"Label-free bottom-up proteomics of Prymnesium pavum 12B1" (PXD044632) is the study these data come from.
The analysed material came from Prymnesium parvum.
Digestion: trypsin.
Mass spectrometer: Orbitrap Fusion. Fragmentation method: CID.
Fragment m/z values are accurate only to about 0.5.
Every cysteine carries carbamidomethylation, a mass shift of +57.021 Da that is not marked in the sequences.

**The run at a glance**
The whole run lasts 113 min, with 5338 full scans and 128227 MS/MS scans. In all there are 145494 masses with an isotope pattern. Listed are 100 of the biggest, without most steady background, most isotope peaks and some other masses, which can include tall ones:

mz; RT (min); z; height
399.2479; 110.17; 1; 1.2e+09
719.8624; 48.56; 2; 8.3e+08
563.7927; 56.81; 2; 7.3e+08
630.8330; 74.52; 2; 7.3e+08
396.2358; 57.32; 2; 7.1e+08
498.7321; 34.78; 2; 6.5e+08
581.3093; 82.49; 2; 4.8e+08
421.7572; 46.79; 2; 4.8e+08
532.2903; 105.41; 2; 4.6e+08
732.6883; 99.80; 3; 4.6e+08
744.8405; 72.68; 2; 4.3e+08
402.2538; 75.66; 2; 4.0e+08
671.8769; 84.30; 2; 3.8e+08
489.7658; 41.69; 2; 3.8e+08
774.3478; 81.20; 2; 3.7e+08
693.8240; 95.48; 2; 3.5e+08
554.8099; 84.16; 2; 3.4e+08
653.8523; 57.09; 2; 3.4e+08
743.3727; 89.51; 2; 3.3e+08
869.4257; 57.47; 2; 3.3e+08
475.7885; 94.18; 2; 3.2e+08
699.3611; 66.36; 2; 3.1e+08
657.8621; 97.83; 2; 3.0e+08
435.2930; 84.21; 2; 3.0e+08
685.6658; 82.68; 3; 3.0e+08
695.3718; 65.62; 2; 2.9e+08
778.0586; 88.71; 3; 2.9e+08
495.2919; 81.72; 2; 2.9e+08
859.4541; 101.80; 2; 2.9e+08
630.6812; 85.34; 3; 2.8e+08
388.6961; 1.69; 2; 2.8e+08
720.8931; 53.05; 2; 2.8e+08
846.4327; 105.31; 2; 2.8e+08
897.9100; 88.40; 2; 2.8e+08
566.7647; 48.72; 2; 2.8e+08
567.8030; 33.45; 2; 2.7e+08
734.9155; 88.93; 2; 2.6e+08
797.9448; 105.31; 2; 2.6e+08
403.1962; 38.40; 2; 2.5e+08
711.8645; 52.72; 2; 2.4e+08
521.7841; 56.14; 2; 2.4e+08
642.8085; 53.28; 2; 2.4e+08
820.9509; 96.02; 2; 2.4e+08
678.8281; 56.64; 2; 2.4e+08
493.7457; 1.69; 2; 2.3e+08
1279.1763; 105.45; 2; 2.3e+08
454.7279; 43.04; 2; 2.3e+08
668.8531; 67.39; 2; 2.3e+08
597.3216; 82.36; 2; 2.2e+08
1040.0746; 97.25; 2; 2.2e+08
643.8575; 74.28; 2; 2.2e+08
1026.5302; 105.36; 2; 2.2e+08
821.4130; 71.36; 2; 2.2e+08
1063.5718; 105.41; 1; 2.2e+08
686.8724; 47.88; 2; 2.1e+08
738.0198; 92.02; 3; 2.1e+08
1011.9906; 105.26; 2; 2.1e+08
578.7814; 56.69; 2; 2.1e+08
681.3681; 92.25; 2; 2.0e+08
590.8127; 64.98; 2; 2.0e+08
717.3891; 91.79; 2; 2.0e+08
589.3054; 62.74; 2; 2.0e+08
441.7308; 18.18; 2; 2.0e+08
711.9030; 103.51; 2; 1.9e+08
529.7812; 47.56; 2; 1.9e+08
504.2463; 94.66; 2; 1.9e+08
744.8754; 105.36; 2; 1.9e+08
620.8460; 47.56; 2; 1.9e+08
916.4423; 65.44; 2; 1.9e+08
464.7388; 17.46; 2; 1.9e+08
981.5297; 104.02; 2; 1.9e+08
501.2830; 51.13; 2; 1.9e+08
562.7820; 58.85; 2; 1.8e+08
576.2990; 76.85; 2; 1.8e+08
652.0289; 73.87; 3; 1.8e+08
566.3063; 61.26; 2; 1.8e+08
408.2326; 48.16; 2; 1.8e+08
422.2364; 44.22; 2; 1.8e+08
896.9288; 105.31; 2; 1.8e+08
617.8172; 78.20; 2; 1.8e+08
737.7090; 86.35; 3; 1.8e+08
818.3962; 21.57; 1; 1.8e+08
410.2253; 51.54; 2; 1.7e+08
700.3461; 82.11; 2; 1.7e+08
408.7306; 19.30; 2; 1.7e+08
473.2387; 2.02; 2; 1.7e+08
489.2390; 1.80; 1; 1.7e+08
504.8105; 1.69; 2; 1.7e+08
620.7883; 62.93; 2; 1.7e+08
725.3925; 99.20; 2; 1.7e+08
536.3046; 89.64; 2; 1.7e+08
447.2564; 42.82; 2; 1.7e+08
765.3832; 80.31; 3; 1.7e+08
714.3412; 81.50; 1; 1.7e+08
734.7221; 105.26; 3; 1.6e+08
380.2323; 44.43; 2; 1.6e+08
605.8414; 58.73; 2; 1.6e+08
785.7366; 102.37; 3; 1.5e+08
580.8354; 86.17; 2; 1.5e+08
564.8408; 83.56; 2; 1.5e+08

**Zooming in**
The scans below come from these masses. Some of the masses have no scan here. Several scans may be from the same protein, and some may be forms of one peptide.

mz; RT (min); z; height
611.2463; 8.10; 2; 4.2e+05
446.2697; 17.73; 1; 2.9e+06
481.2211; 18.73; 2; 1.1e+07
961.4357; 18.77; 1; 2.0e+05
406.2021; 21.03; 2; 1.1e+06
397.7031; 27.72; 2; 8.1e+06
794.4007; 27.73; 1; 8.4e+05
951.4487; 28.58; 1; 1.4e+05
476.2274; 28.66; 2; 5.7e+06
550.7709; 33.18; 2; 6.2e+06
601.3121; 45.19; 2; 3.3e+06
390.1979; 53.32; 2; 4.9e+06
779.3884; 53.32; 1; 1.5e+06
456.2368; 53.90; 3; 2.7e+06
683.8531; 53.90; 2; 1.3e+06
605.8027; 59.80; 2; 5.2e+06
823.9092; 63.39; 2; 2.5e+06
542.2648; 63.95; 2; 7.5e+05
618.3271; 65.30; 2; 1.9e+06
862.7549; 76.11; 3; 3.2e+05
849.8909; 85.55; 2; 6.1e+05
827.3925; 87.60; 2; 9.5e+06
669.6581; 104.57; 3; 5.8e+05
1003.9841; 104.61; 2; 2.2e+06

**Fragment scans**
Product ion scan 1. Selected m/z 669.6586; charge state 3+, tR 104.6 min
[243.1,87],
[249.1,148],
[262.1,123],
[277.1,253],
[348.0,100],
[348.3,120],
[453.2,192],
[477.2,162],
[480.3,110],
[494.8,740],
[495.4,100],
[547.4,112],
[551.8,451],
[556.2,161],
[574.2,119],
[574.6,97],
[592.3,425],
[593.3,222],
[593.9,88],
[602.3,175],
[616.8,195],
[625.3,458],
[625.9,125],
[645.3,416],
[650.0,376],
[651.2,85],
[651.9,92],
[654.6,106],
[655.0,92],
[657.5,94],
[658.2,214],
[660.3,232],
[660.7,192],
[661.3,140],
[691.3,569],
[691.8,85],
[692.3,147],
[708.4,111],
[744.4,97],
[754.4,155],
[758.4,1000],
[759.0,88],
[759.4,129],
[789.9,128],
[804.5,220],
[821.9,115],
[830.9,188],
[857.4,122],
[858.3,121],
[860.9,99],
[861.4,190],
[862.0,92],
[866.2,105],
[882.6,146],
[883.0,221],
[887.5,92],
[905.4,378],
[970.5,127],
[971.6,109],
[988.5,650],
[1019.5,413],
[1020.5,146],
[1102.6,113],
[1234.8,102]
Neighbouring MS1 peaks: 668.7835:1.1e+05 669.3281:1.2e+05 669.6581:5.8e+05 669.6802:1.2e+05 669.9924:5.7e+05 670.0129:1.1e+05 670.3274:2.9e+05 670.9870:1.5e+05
Suggested sequence: FEAPEALFNPSLVDSDQK, probability 99%
Ion assignments: y4 at 477.2 | y5 at 592.3 | y6 at 691.3 | y7 at 804.5 | y9 at 988.5 | y9(2+) at 494.8 | y10 at 1102.6 | y10(2+) at 551.8 | y11(2+) at 625.3 | y15(2+) at 830.9 | y16(2+) at 866.2 | b2 at 277.1 | b6 at 645.3 | b7 at 758.4 | b8 at 905.4 | b9 at 1019.5 | b11(2+) at 602.3 | b5-H2O at 556.2 | b12-H2O(2+) at 650.0 | a2 at 249.1 | b5 or y5-H2O at 574.2 | b13(2+) or y13-H2O(2+) at 708.4 | y5+i at 593.3 | b9+i at 1020.5

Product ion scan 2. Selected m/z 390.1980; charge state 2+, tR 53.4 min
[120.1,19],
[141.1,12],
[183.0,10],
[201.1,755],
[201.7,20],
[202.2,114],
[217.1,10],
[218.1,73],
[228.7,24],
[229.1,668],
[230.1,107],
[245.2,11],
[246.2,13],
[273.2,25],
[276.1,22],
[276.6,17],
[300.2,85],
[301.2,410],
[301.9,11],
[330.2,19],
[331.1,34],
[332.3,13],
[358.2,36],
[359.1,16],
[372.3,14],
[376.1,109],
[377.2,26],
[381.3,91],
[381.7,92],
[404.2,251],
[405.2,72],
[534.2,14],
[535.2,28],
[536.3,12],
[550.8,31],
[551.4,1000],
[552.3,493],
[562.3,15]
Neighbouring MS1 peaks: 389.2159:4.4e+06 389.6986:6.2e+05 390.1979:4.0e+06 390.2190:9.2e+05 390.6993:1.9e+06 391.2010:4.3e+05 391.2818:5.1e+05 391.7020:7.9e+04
Suggested sequence: DLFGEAK, probability 98%
Ion assignments: y2 at 218.1 | y4 at 404.2 | y5 at 551.4 | y5(2+) at 276.1 | b2 at 229.1 | b3 at 376.1 | b3-H2O at 358.2 | a2 at 201.1 | parent-H2O(2+) at 381.3 | b3+i at 377.2 | y5+i at 552.3

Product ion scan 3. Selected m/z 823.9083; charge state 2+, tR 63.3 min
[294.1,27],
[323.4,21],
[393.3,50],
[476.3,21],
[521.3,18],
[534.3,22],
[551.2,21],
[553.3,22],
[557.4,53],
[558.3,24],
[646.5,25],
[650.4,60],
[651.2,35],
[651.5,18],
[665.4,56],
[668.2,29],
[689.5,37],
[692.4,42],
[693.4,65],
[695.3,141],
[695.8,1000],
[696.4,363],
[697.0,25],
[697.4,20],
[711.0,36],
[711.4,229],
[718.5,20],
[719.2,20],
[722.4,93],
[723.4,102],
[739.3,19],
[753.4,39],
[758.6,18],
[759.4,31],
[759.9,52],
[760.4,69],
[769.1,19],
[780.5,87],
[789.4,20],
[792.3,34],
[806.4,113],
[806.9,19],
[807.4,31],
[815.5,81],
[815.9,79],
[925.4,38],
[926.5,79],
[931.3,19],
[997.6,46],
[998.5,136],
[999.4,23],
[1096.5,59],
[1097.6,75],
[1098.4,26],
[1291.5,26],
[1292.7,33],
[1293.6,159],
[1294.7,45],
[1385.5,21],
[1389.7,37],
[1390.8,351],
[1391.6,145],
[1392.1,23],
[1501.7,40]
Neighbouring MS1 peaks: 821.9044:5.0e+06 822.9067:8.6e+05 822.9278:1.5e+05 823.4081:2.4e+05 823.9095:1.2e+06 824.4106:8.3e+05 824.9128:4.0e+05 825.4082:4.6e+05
Suggested sequence: [Acetyl]-SKPPVVCDNGTGFVK, probability 90%
Ion assignments: y3 at 393.3 | y7 at 722.4 | y9 at 997.6 | y12 at 1292.7 | y13 at 1389.7 | y13(2+) at 695.8 | y14(2+) at 759.4 | b6 at 650.4 | b8 at 925.4

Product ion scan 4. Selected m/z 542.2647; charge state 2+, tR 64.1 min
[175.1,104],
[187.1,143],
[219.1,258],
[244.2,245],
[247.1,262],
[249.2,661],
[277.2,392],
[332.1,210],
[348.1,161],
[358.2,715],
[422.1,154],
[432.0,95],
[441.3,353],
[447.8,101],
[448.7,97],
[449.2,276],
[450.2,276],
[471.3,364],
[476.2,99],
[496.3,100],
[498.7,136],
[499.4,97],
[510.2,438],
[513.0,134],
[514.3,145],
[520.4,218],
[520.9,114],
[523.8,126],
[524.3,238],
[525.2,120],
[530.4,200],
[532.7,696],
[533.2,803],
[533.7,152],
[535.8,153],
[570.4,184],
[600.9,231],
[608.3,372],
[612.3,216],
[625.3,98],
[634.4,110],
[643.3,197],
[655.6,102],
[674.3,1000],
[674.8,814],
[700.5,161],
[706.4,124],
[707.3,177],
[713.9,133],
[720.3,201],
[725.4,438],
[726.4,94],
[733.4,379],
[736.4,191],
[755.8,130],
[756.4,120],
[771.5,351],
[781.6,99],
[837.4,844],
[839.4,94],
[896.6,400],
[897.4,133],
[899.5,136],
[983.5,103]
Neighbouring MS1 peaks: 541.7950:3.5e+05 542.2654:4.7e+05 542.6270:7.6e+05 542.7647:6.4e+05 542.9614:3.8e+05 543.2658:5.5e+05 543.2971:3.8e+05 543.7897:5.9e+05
Suggested sequence: M[Oxidation]VTQWGFAK, probability 99%
Ion assignments: y4 at 422.1 | y5 at 608.3 | y6 at 736.4 | y7 at 837.4 | b2 at 247.1 | b3 at 348.1 | b4 at 476.2 | a2 at 219.1 | parent-H2O(2+) at 533.2

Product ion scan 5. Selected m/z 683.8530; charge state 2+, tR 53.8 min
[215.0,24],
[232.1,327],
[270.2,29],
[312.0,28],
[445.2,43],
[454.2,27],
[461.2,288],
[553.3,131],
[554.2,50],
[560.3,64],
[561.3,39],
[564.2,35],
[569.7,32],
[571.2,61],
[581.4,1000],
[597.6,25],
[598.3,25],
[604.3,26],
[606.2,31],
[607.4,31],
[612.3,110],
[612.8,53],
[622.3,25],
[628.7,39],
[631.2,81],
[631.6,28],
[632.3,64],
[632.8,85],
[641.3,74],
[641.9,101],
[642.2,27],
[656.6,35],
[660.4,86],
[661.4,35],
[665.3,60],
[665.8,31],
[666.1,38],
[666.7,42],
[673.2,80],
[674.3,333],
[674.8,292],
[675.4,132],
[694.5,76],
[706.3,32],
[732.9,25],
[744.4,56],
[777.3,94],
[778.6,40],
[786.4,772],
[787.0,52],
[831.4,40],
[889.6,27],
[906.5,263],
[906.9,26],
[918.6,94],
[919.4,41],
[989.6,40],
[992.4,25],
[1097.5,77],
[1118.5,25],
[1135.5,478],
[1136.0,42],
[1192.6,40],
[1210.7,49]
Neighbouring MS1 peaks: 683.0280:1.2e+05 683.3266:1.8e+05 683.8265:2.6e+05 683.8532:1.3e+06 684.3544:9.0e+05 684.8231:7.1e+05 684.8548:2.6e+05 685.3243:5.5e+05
Suggested sequence: RIPVDLPDNDGR, probability 99%
Ion assignments: y2 at 232.1 | y4 at 461.2 | y6 at 673.2 | y7 at 786.4 | y10 at 1097.5 | y11 at 1210.7 | b2 at 270.2 | b5 at 581.4 | b6 at 694.5 | b8 at 906.5 | b10 at 1135.5 | b5-NH3 at 564.2 | b10-NH3 at 1118.5 | a5 at 553.3 | parent-H2O(2+) at 674.8

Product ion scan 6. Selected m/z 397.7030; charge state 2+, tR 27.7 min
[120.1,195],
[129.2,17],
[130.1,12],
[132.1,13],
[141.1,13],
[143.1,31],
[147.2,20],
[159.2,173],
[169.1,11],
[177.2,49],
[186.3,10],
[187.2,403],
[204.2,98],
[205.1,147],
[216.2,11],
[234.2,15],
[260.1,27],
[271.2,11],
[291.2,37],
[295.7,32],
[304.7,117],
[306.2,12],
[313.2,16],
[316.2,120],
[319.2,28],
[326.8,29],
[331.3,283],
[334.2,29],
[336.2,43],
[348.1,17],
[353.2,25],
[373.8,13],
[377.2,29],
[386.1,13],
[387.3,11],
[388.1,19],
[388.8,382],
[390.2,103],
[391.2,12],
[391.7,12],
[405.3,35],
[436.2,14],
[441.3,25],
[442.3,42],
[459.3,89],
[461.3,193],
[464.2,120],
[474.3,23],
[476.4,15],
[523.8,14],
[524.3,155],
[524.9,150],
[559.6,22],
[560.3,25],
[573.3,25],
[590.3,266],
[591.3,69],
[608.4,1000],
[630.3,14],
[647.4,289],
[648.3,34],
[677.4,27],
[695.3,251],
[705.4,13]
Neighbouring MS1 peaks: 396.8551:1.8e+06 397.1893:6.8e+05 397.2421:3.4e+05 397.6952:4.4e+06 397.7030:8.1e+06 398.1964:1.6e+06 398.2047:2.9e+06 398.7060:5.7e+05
Suggested sequence: VSFAADGK, probability 99%
Ion assignments: y1 at 147.2 | y2 at 204.2 | y3 at 319.2 | y4 at 390.2 | y5 at 461.3 | y6 at 608.4 | y6(2+) at 304.7 | y7 at 695.3 | b2 at 187.2 | b3 at 334.2 | b4 at 405.3 | y6-H2O at 590.3 | y7-H2O at 677.4 | b3-H2O at 316.2 | b6-H2O at 573.3 | a2 at 159.2 | a4 at 377.2 | parent-H2O(2+) at 388.8 | Imm-F at 120.1 | y4+i at 391.2

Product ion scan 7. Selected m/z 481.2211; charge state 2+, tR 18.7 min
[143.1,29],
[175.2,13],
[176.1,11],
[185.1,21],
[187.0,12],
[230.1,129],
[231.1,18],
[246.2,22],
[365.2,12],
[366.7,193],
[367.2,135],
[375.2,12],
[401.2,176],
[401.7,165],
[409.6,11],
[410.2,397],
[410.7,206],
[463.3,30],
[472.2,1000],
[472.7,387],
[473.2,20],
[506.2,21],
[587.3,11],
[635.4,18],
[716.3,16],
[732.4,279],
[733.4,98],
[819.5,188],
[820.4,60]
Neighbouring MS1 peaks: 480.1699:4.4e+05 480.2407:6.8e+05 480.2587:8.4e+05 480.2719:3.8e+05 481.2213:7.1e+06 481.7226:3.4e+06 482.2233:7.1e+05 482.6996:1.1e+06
Suggested sequence: AASPEMEAR, probability 99%
Ion assignments: y1 at 175.2 | y2 at 246.2 | y3 at 375.2 | y4 at 506.2 | y6 at 732.4 | y6(2+) at 366.7 | y7 at 819.5 | y7(2+) at 410.2 | b2 at 143.1 | b3 at 230.1 | b6 at 587.3 | b7 at 716.3 | y7-H2O(2+) at 401.2 | parent-H2O(2+) at 472.2 | y6+i at 733.4 | y7+i at 820.4

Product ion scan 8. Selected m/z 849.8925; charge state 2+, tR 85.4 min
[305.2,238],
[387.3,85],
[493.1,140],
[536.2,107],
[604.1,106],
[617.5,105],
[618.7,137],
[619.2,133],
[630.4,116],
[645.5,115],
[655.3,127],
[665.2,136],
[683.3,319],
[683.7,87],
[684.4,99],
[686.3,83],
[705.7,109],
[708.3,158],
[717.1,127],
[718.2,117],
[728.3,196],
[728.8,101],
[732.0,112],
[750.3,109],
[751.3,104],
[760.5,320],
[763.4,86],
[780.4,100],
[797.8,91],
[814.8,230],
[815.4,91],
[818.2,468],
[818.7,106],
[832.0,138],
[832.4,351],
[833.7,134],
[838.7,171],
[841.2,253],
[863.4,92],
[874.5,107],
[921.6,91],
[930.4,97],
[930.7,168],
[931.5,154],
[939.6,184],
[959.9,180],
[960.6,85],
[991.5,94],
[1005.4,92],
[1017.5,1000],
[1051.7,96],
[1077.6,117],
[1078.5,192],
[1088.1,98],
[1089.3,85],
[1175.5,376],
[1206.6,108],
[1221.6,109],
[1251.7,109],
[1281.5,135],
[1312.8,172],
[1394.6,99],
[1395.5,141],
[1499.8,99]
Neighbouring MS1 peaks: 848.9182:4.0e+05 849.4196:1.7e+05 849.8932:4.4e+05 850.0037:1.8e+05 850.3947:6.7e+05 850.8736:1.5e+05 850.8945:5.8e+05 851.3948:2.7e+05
Suggested sequence: AEYEEM[Oxidation]GIDNLLASK, probability 99%
Ion assignments: y3 at 305.2 | y6 at 645.5 | y7 at 760.5 | y9 at 930.7 | y10 at 1077.6 | y11 at 1206.6 | b4 at 493.1 | b8 at 939.6 | b11 at 1281.5 | b12 at 1394.6 | y11(2+) or b5-H2O at 604.1 | parent-H2O(2+) at 841.2

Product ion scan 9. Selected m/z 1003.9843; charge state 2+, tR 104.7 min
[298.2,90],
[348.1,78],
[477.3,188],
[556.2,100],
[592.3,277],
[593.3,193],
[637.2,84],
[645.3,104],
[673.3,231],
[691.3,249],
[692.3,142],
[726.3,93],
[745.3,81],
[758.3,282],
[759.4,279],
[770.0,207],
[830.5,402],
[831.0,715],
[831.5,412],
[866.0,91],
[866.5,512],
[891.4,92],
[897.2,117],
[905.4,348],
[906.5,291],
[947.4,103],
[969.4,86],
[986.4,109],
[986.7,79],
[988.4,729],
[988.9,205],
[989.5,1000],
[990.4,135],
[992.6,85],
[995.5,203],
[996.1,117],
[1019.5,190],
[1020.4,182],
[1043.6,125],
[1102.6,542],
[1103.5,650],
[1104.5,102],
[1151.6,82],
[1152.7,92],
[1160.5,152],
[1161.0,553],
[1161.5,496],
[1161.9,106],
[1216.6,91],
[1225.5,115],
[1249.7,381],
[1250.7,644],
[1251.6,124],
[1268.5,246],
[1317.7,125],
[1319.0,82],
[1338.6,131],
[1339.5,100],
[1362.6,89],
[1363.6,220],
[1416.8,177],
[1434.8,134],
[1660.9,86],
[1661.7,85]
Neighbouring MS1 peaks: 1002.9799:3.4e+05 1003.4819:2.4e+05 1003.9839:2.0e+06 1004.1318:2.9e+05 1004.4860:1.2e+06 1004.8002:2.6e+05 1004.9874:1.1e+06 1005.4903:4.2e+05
The same neutral mass as scan 1, in a different charge state and at about the same time. The peaks in common include scan 1's b9, y4, y5, y6, y9, y10, y15(2+) and y16(2+).
Suggested sequence: FEAPEALFNPSLVDSDQK, probability 99%
Ion assignments: y4 at 477.3 | y5 at 592.3 | y6 at 691.3 | y8 at 891.4 | y9 at 988.4 | y10 at 1102.6 | y11 at 1249.7 | y12 at 1362.6 | y15(2+) at 830.5 | y16(2+) at 866.0 | b3 at 348.1 | b6 at 645.3 | b7 at 758.3 | b8 at 905.4 | b9 at 1019.5 | y6-H2O at 673.3 | b5-H2O at 556.2 | y6+i at 692.3

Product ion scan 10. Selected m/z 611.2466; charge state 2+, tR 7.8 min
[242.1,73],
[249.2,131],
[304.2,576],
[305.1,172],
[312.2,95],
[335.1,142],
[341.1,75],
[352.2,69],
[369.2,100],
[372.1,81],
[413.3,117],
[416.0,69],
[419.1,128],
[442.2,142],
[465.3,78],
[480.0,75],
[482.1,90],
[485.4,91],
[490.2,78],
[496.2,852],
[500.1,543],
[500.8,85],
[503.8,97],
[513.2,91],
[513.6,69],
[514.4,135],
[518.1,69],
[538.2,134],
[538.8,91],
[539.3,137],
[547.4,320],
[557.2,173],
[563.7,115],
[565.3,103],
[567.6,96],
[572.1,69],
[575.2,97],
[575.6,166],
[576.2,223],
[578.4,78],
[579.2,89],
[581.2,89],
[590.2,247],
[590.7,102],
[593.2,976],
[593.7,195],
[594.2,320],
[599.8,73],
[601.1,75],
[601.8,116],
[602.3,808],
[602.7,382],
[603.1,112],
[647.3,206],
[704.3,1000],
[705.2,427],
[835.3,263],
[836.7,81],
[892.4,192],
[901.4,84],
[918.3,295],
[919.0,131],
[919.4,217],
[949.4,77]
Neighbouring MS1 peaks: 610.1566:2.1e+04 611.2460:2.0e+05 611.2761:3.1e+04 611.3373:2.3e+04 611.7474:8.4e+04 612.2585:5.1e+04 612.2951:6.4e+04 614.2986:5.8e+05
Suggested sequence: AGSGGGMGGGNDER, probability 99%
Ion assignments: y2 at 304.2 | y3 at 419.1 | y5 at 590.2 | y6 at 647.3 | y7 at 704.3 | y8 at 835.3 | y9 at 892.4 | y10 at 949.4 | y11(2+) at 503.8 | y12(2+) at 547.4 | b8 at 575.2 | b12 at 918.3 | b5-H2O at 312.2 | b6-H2O at 369.2 | b7-H2O at 500.1 | b8-H2O at 557.2 | a7 at 490.2 | parent-H2O(2+) at 602.3 | y7+i at 705.2

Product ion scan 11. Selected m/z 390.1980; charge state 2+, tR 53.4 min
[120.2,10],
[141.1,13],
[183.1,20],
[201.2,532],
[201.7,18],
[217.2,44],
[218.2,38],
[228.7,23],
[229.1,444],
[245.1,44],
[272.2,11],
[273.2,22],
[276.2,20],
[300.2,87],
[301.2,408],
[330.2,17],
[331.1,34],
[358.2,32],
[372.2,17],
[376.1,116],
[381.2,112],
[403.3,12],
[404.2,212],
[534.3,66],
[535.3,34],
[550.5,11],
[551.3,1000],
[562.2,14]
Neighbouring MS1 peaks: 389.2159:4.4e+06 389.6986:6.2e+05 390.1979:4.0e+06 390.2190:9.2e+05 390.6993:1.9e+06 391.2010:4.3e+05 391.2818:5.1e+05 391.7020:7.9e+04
Same precursor as scan 2 and at about the same time. Shared peaks include that scan's b2, b3, y2, y4, y5 and y5(2+).
Suggested sequence: DLFGEAK, probability 95%
Ion assignments: y2 at 218.2 | y4 at 404.2 | y5 at 551.3 | y5(2+) at 276.2 | b2 at 229.1 | b3 at 376.1 | b5 at 562.2 | b3-H2O at 358.2 | a2 at 201.2 | parent-H2O(2+) at 381.2

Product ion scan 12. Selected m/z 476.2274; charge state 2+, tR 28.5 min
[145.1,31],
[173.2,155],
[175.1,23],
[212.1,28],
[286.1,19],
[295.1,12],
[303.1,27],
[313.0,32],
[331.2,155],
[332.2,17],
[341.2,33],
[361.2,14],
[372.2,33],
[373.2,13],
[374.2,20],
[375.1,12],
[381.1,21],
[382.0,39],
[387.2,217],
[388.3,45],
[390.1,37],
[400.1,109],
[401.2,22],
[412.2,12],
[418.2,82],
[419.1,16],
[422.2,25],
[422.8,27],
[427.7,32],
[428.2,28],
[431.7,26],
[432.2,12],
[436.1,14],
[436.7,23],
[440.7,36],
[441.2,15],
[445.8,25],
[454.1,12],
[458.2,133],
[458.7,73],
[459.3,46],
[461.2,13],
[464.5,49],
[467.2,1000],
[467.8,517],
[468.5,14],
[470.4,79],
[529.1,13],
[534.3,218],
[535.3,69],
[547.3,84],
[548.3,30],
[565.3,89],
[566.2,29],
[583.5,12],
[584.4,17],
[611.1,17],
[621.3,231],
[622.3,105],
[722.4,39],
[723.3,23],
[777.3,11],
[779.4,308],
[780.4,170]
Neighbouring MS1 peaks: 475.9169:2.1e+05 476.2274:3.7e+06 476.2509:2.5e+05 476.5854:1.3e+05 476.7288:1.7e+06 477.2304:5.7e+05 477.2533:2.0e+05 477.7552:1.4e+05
Suggested sequence: ATGTSFPDR, probability 99%
Ion assignments: y1 at 175.1 | y3 at 387.2 | y4 at 534.3 | y5 at 621.3 | y6 at 722.4 | y7 at 779.4 | y8(2+) at 440.7 | b2 at 173.2 | b4 at 331.2 | b5 at 418.2 | b6 at 565.3 | b3-H2O at 212.1 | b6-H2O at 547.3 | a2 at 145.1 | parent-H2O(2+) at 467.2 | y3+i at 388.3 | b5+i at 419.1 | y4+i at 535.3 | b6-H2O+i at 548.3 | b6+i at 566.2 | y5+i at 622.3 | y6+i at 723.3 | y7+i at 780.4

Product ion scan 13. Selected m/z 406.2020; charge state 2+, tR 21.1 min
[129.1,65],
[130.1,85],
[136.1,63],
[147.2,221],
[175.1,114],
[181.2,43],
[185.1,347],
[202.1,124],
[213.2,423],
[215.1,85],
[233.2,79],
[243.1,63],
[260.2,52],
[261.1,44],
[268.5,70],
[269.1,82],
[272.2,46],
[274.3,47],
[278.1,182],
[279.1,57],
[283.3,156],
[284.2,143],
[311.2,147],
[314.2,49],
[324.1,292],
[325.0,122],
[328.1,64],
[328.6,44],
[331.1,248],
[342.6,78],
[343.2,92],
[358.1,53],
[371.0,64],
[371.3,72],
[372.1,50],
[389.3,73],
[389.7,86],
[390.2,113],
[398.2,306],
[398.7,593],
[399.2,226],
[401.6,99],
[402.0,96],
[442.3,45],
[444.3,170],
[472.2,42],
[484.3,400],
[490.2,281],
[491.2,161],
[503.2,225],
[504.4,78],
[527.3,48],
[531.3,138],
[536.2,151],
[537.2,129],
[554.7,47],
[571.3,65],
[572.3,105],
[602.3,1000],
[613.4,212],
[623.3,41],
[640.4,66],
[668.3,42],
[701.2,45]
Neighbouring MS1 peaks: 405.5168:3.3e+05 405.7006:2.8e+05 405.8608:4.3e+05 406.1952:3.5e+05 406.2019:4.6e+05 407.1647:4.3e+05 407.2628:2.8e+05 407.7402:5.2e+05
Suggested sequence: no confident match

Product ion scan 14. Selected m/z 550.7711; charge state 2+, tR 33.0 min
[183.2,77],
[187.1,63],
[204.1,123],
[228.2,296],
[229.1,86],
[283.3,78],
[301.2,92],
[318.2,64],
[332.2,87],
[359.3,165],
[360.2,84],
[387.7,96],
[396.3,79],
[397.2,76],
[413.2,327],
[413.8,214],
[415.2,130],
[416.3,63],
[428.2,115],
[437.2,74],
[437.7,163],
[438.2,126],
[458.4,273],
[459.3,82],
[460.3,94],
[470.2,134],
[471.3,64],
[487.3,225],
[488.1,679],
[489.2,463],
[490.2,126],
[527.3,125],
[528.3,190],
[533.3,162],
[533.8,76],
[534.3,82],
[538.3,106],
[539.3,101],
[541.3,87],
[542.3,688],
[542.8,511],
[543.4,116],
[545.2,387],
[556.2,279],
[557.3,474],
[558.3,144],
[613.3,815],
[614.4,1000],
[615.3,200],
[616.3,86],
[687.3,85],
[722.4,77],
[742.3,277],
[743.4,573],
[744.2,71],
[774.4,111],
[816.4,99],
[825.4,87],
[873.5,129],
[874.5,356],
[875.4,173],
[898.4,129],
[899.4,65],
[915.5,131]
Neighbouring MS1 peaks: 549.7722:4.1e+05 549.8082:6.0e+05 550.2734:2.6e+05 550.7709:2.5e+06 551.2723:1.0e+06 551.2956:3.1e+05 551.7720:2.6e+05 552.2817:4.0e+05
Suggested sequence: GAVMEGPPGTGK, probability 99%
Ion assignments: y2 at 204.1 | y6 at 556.2 | y7 at 613.3 | y8 at 742.3 | y9 at 873.5 | y9(2+) at 437.2 | b3 at 228.2 | b4 at 359.3 | b5 at 488.1 | b6 at 545.2 | y2-NH3 at 187.1 | y6-H2O at 538.3 | b5-H2O at 470.2 | b6-H2O at 527.3 | b8-NH3 at 722.4 | a5 at 460.3

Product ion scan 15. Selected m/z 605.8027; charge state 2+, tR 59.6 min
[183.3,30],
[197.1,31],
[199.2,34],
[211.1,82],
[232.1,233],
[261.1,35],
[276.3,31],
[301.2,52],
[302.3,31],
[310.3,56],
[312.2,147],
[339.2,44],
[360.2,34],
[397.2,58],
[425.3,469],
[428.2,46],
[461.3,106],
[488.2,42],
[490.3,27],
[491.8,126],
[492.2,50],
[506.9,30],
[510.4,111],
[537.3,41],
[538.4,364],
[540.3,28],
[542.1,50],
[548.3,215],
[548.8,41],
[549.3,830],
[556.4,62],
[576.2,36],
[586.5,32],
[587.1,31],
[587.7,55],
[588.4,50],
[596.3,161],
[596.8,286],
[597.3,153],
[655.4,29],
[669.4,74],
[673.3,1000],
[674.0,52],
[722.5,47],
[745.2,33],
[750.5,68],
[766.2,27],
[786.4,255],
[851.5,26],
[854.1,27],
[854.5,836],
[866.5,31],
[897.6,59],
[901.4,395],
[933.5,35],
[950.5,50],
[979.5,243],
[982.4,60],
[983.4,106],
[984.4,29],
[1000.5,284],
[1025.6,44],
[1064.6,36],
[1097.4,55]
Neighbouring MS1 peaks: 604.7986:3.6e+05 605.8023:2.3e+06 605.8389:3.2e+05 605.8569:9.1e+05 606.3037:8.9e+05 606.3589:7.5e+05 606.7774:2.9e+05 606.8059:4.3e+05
Against scan 5, this peptide measures about 156.10 Da lighter. Shared peaks include that scan's y2, y4, y6 and y7. Shifted by that mass: scan 5's b5 to 425.3 (b4 here), b6 to 538.4 (b5 here), b8 to 750.5 (b7 here), b10 to 979.5 (b9 here).
Suggested sequence: IPVDLPDNDGR, probability 99%
Ion assignments: y2 at 232.1 | y4 at 461.3 | y5 at 576.2 | y6 at 673.3 | y7 at 786.4 | y8 at 901.4 | y9 at 1000.5 | y10(2+) at 549.3 | b2 at 211.1 | b3 at 310.3 | b4 at 425.3 | b5 at 538.4 | b7 at 750.5 | b9 at 979.5 | y6-H2O at 655.4 | y9-H2O at 982.4 | y9-NH3 at 983.4 | y9-H2O(2+) at 491.8 | a2 at 183.3 | a4 at 397.2 | a5 at 510.4 | a7 at 722.5 | parent-H2O(2+) at 596.8 | y9-NH3+i at 984.4

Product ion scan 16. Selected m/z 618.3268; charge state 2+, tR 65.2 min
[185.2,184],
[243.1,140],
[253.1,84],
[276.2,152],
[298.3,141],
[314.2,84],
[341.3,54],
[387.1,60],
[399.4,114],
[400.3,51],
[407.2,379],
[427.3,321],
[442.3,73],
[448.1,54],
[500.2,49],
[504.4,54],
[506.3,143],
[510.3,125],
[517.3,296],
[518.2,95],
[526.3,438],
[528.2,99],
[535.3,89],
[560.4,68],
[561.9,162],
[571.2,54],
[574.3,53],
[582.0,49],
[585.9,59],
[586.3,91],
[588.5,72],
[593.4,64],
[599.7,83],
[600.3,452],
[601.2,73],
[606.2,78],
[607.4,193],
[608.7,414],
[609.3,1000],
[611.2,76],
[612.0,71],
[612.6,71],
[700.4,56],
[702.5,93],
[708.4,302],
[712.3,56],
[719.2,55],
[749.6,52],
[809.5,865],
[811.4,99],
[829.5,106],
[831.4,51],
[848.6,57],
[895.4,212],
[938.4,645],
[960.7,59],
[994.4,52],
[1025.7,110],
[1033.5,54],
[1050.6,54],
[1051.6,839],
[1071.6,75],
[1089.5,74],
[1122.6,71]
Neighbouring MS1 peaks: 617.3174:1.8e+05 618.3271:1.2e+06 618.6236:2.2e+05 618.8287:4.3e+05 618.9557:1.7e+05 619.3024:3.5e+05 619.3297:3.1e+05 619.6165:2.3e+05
Suggested sequence: LALETTTVMEK, probability 99%
Ion assignments: y2 at 276.2 | y3 at 407.2 | y4 at 506.3 | y5 at 607.4 | y6 at 708.4 | y7 at 809.5 | y8 at 938.4 | y9 at 1051.6 | y9(2+) at 526.3 | y10 at 1122.6 | y10(2+) at 561.9 | b2 at 185.2 | b3 at 298.3 | b4 at 427.3 | b5 at 528.2 | b8 at 829.5 | b9 at 960.7 | b10 at 1089.5 | y9-H2O at 1033.5 | y9-H2O(2+) at 517.3 | b5-H2O at 510.3 | b8-H2O at 811.4 | b10-H2O at 1071.6 | a4 at 399.4 | a7 at 702.5 | parent-H2O(2+) at 609.3

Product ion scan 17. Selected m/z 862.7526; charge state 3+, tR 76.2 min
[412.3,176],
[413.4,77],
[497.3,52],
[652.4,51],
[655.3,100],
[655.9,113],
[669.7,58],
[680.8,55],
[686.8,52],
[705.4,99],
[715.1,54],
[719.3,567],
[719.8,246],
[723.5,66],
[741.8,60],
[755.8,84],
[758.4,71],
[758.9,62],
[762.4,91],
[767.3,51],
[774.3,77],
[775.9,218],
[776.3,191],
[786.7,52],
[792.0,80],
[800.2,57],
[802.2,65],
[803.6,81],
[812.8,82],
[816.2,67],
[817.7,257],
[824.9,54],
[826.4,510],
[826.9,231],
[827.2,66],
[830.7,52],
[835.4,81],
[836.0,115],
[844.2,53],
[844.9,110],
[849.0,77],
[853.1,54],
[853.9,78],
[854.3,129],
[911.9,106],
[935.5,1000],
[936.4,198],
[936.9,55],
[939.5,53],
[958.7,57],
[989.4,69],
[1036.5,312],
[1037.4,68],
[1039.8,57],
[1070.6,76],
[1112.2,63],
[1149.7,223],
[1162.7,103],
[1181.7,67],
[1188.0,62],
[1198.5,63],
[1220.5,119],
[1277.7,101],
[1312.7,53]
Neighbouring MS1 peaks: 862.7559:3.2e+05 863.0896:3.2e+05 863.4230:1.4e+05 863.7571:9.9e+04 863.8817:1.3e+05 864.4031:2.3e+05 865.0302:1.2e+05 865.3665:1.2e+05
Suggested sequence: LVAYHEAGHAIM[Oxidation]GALTPDYDQVAK, probability 90%
Ion assignments: y6 at 723.5 | y8 at 935.5 | y9 at 1036.5 | y10 at 1149.7 | y12 at 1277.7 | y20(2+) at 1070.6 | b11 at 1162.7 | b12(2+) at 655.3 | b14(2+) at 719.3 | b15(2+) at 775.9 | b16(2+) at 826.4 | y6-H2O at 705.4 | b16-H2O(2+) at 817.7 | b23(2+) or y11 at 1220.5 | y8+i at 936.4 | y9+i at 1037.4

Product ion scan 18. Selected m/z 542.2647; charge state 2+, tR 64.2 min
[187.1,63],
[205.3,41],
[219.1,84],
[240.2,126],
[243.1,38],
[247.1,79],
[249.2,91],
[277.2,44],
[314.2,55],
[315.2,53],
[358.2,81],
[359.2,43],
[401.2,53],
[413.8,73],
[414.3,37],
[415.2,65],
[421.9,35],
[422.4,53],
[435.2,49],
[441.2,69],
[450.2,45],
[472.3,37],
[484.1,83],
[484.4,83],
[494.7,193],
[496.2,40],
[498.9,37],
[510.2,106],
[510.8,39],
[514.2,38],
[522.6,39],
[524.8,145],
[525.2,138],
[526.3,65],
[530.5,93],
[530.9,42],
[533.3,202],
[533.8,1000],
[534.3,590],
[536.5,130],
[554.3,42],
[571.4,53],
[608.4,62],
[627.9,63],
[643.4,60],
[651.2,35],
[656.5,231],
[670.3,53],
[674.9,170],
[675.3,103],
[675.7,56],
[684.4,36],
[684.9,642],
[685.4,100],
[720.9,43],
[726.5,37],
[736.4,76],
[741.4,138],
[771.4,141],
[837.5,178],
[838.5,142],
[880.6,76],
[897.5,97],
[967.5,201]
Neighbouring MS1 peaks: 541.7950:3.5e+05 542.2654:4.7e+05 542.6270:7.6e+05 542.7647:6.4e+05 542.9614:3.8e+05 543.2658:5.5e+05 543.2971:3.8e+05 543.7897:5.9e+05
Same precursor as scan 4 and at about the same time. The peaks in common include scan 4's b2, y4, y5, y6 and y7.
Suggested sequence: M[Oxidation]VTQWGFAK, probability 95%
Ion assignments: y4 at 422.4 | y5 at 608.4 | y6 at 736.4 | y7 at 837.5 | b2 at 247.1 | a2 at 219.1 | parent-H2O(2+) at 533.3

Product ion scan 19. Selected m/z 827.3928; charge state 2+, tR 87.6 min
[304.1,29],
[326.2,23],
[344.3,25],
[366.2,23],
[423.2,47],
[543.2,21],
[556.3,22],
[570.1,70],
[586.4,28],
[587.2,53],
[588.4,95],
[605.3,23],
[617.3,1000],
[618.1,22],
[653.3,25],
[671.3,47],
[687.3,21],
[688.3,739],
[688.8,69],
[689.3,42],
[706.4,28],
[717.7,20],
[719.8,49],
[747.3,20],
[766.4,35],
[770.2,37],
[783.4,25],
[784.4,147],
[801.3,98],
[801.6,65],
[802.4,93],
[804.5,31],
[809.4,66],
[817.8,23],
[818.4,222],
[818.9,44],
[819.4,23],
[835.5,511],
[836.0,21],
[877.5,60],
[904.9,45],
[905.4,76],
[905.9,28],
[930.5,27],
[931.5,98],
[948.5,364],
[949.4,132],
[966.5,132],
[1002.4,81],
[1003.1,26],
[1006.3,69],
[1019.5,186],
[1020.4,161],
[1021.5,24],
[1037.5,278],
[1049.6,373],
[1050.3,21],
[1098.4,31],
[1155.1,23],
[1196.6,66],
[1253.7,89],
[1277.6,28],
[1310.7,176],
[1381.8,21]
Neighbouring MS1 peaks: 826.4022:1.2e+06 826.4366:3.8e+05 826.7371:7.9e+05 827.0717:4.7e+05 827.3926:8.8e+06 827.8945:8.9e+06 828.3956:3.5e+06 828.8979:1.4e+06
Suggested sequence: TNGAGGFTLFAPSEER, probability 99%
Ion assignments: y2 at 304.1 | y5 at 617.3 | y6 at 688.3 | y7 at 835.5 | y8 at 948.5 | y9 at 1049.6 | y10 at 1196.6 | y11 at 1253.7 | y12 at 1310.7 | y13 at 1381.8 | y14(2+) at 719.8 | b4 at 344.3 | b7 at 605.3 | b8 at 706.4 | b10 at 966.5 | b11 at 1037.5 | y6-NH3 at 671.3 | y8-H2O at 930.5 | y8-NH3 at 931.5 | b4-H2O at 326.2 | b7-NH3 at 588.4 | b9-H2O at 801.3 | b11-H2O at 1019.5

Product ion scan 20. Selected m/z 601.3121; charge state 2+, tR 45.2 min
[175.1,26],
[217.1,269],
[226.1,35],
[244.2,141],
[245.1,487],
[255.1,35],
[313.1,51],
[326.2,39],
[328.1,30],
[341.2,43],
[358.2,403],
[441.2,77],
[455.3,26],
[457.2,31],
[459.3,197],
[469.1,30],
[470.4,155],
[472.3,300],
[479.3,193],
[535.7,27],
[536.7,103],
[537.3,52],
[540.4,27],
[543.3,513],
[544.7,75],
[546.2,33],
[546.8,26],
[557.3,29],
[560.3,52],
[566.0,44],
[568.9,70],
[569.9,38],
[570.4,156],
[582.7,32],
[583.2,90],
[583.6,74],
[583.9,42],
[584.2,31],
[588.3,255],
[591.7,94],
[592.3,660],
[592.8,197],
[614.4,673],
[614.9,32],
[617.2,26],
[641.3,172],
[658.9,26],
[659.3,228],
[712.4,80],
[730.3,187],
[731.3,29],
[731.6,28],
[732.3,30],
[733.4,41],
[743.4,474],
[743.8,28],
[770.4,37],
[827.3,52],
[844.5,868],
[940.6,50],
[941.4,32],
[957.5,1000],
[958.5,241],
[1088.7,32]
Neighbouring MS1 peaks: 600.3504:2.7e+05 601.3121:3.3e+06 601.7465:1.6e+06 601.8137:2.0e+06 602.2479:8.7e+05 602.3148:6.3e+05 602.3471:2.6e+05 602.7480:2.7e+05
Suggested sequence: IMLTEAANNPK, probability 99%
Ion assignments: y2 at 244.2 | y4 at 472.3 | y5 at 543.3 | y6 at 614.4 | y7 at 743.4 | y8 at 844.5 | y9 at 957.5 | y9(2+) at 479.3 | y10 at 1088.7 | y10(2+) at 544.7 | b2 at 245.1 | b4 at 459.3 | b5 at 588.3 | b6 at 659.3 | b7 at 730.3 | y2-H2O at 226.1 | y4-NH3 at 455.3 | y9-H2O(2+) at 470.4 | b4-H2O at 441.2 | b5-H2O at 570.4 | b6-H2O at 641.3 | b7-H2O at 712.4 | a2 at 217.1 | a5 at 560.3 | y3 or b3 at 358.2 | parent-H2O(2+) at 592.3 | b7+i at 731.3

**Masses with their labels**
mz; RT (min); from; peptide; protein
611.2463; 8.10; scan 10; AGSGGGMGGGNDER; AAA+ ATPase domain-containing protein (A0AB34J1D8)
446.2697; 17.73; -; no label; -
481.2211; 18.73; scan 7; AASPEMEAR; AAA+ ATPase domain-containing protein (A0AB34J1D8)
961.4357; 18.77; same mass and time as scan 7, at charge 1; AASPEMEAR; AAA+ ATPase domain-containing protein (A0AB34J1D8)
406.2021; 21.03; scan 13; no label; -
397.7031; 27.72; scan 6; VSFAADGK; AAA+ ATPase domain-containing protein (A0AB34J1D8)
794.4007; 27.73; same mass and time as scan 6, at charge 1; VSFAADGK; AAA+ ATPase domain-containing protein (A0AB34J1D8)
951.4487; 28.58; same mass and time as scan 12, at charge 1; ATGTSFPDR; AAA+ ATPase domain-containing protein (A0AB34J1D8)
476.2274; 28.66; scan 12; ATGTSFPDR; AAA+ ATPase domain-containing protein (A0AB34J1D8)
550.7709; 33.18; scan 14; GAVMEGPPGTGK; AAA+ ATPase domain-containing protein (A0AB34J1D8)
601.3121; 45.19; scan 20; IMLTEAANNPK; Actin-related protein 2 (A0AB34J371)
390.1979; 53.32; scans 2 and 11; DLFGEAK; AAA+ ATPase domain-containing protein (A0AB34J1D8)
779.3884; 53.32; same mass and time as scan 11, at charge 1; DLFGEAK; AAA+ ATPase domain-containing protein (A0AB34J1D8)
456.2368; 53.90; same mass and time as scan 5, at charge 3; RIPVDLPDNDGR; AAA+ ATPase domain-containing protein (A0AB34J1D8)
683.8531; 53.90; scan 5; RIPVDLPDNDGR; AAA+ ATPase domain-containing protein (A0AB34J1D8)
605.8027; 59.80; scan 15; IPVDLPDNDGR; AAA+ ATPase domain-containing protein (A0AB34J1D8)
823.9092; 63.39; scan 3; [Acetyl]-SKPPVVCDNGTGFVK; Actin-related protein 2 (A0AB34J371)
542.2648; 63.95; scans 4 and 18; M[Oxidation]VTQWGFAK; AAA+ ATPase domain-containing protein (A0AB34J1D8)
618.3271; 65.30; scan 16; LALETTTVMEK; Actin-related protein 2 (A0AB34J371)
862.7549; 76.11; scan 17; LVAYHEAGHAIM[Oxidation]GALTPDYDQVAK; AAA+ ATPase domain-containing protein (A0AB34J1D8)
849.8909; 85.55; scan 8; AEYEEM[Oxidation]GIDNLLASK; Actin-related protein 2 (A0AB34J371)
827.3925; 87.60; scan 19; TNGAGGFTLFAPSEER; AAA+ ATPase domain-containing protein (A0AB34J1D8)
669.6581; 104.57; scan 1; FEAPEALFNPSLVDSDQK; Actin-related protein 2 (A0AB34J371)
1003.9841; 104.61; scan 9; FEAPEALFNPSLVDSDQK; Actin-related protein 2 (A0AB34J371)

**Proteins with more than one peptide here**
- Scans 1, 3, 8, 9, 16 and 20: 5 peptides of Actin-related protein 2 (AB1Y20_006427, A0AB34J371). These scans cover residues 2-16, 103-113, 229-239, 255-272 and 372-386 of its 389 residues.
- Scans 2, 4, 5, 6, 7, 10, 11, 12, 14, 15, 17, 18 and 19: 11 peptides of AAA+ ATPase domain-containing protein (AB1Y20_006266, A0AB34J1D8). These scans cover residues 86-93, 235-246, 283-289, 309-322, 367-378, 450-458, 461-484, 491-506, 558-566 and 587-595 of its 667 residues.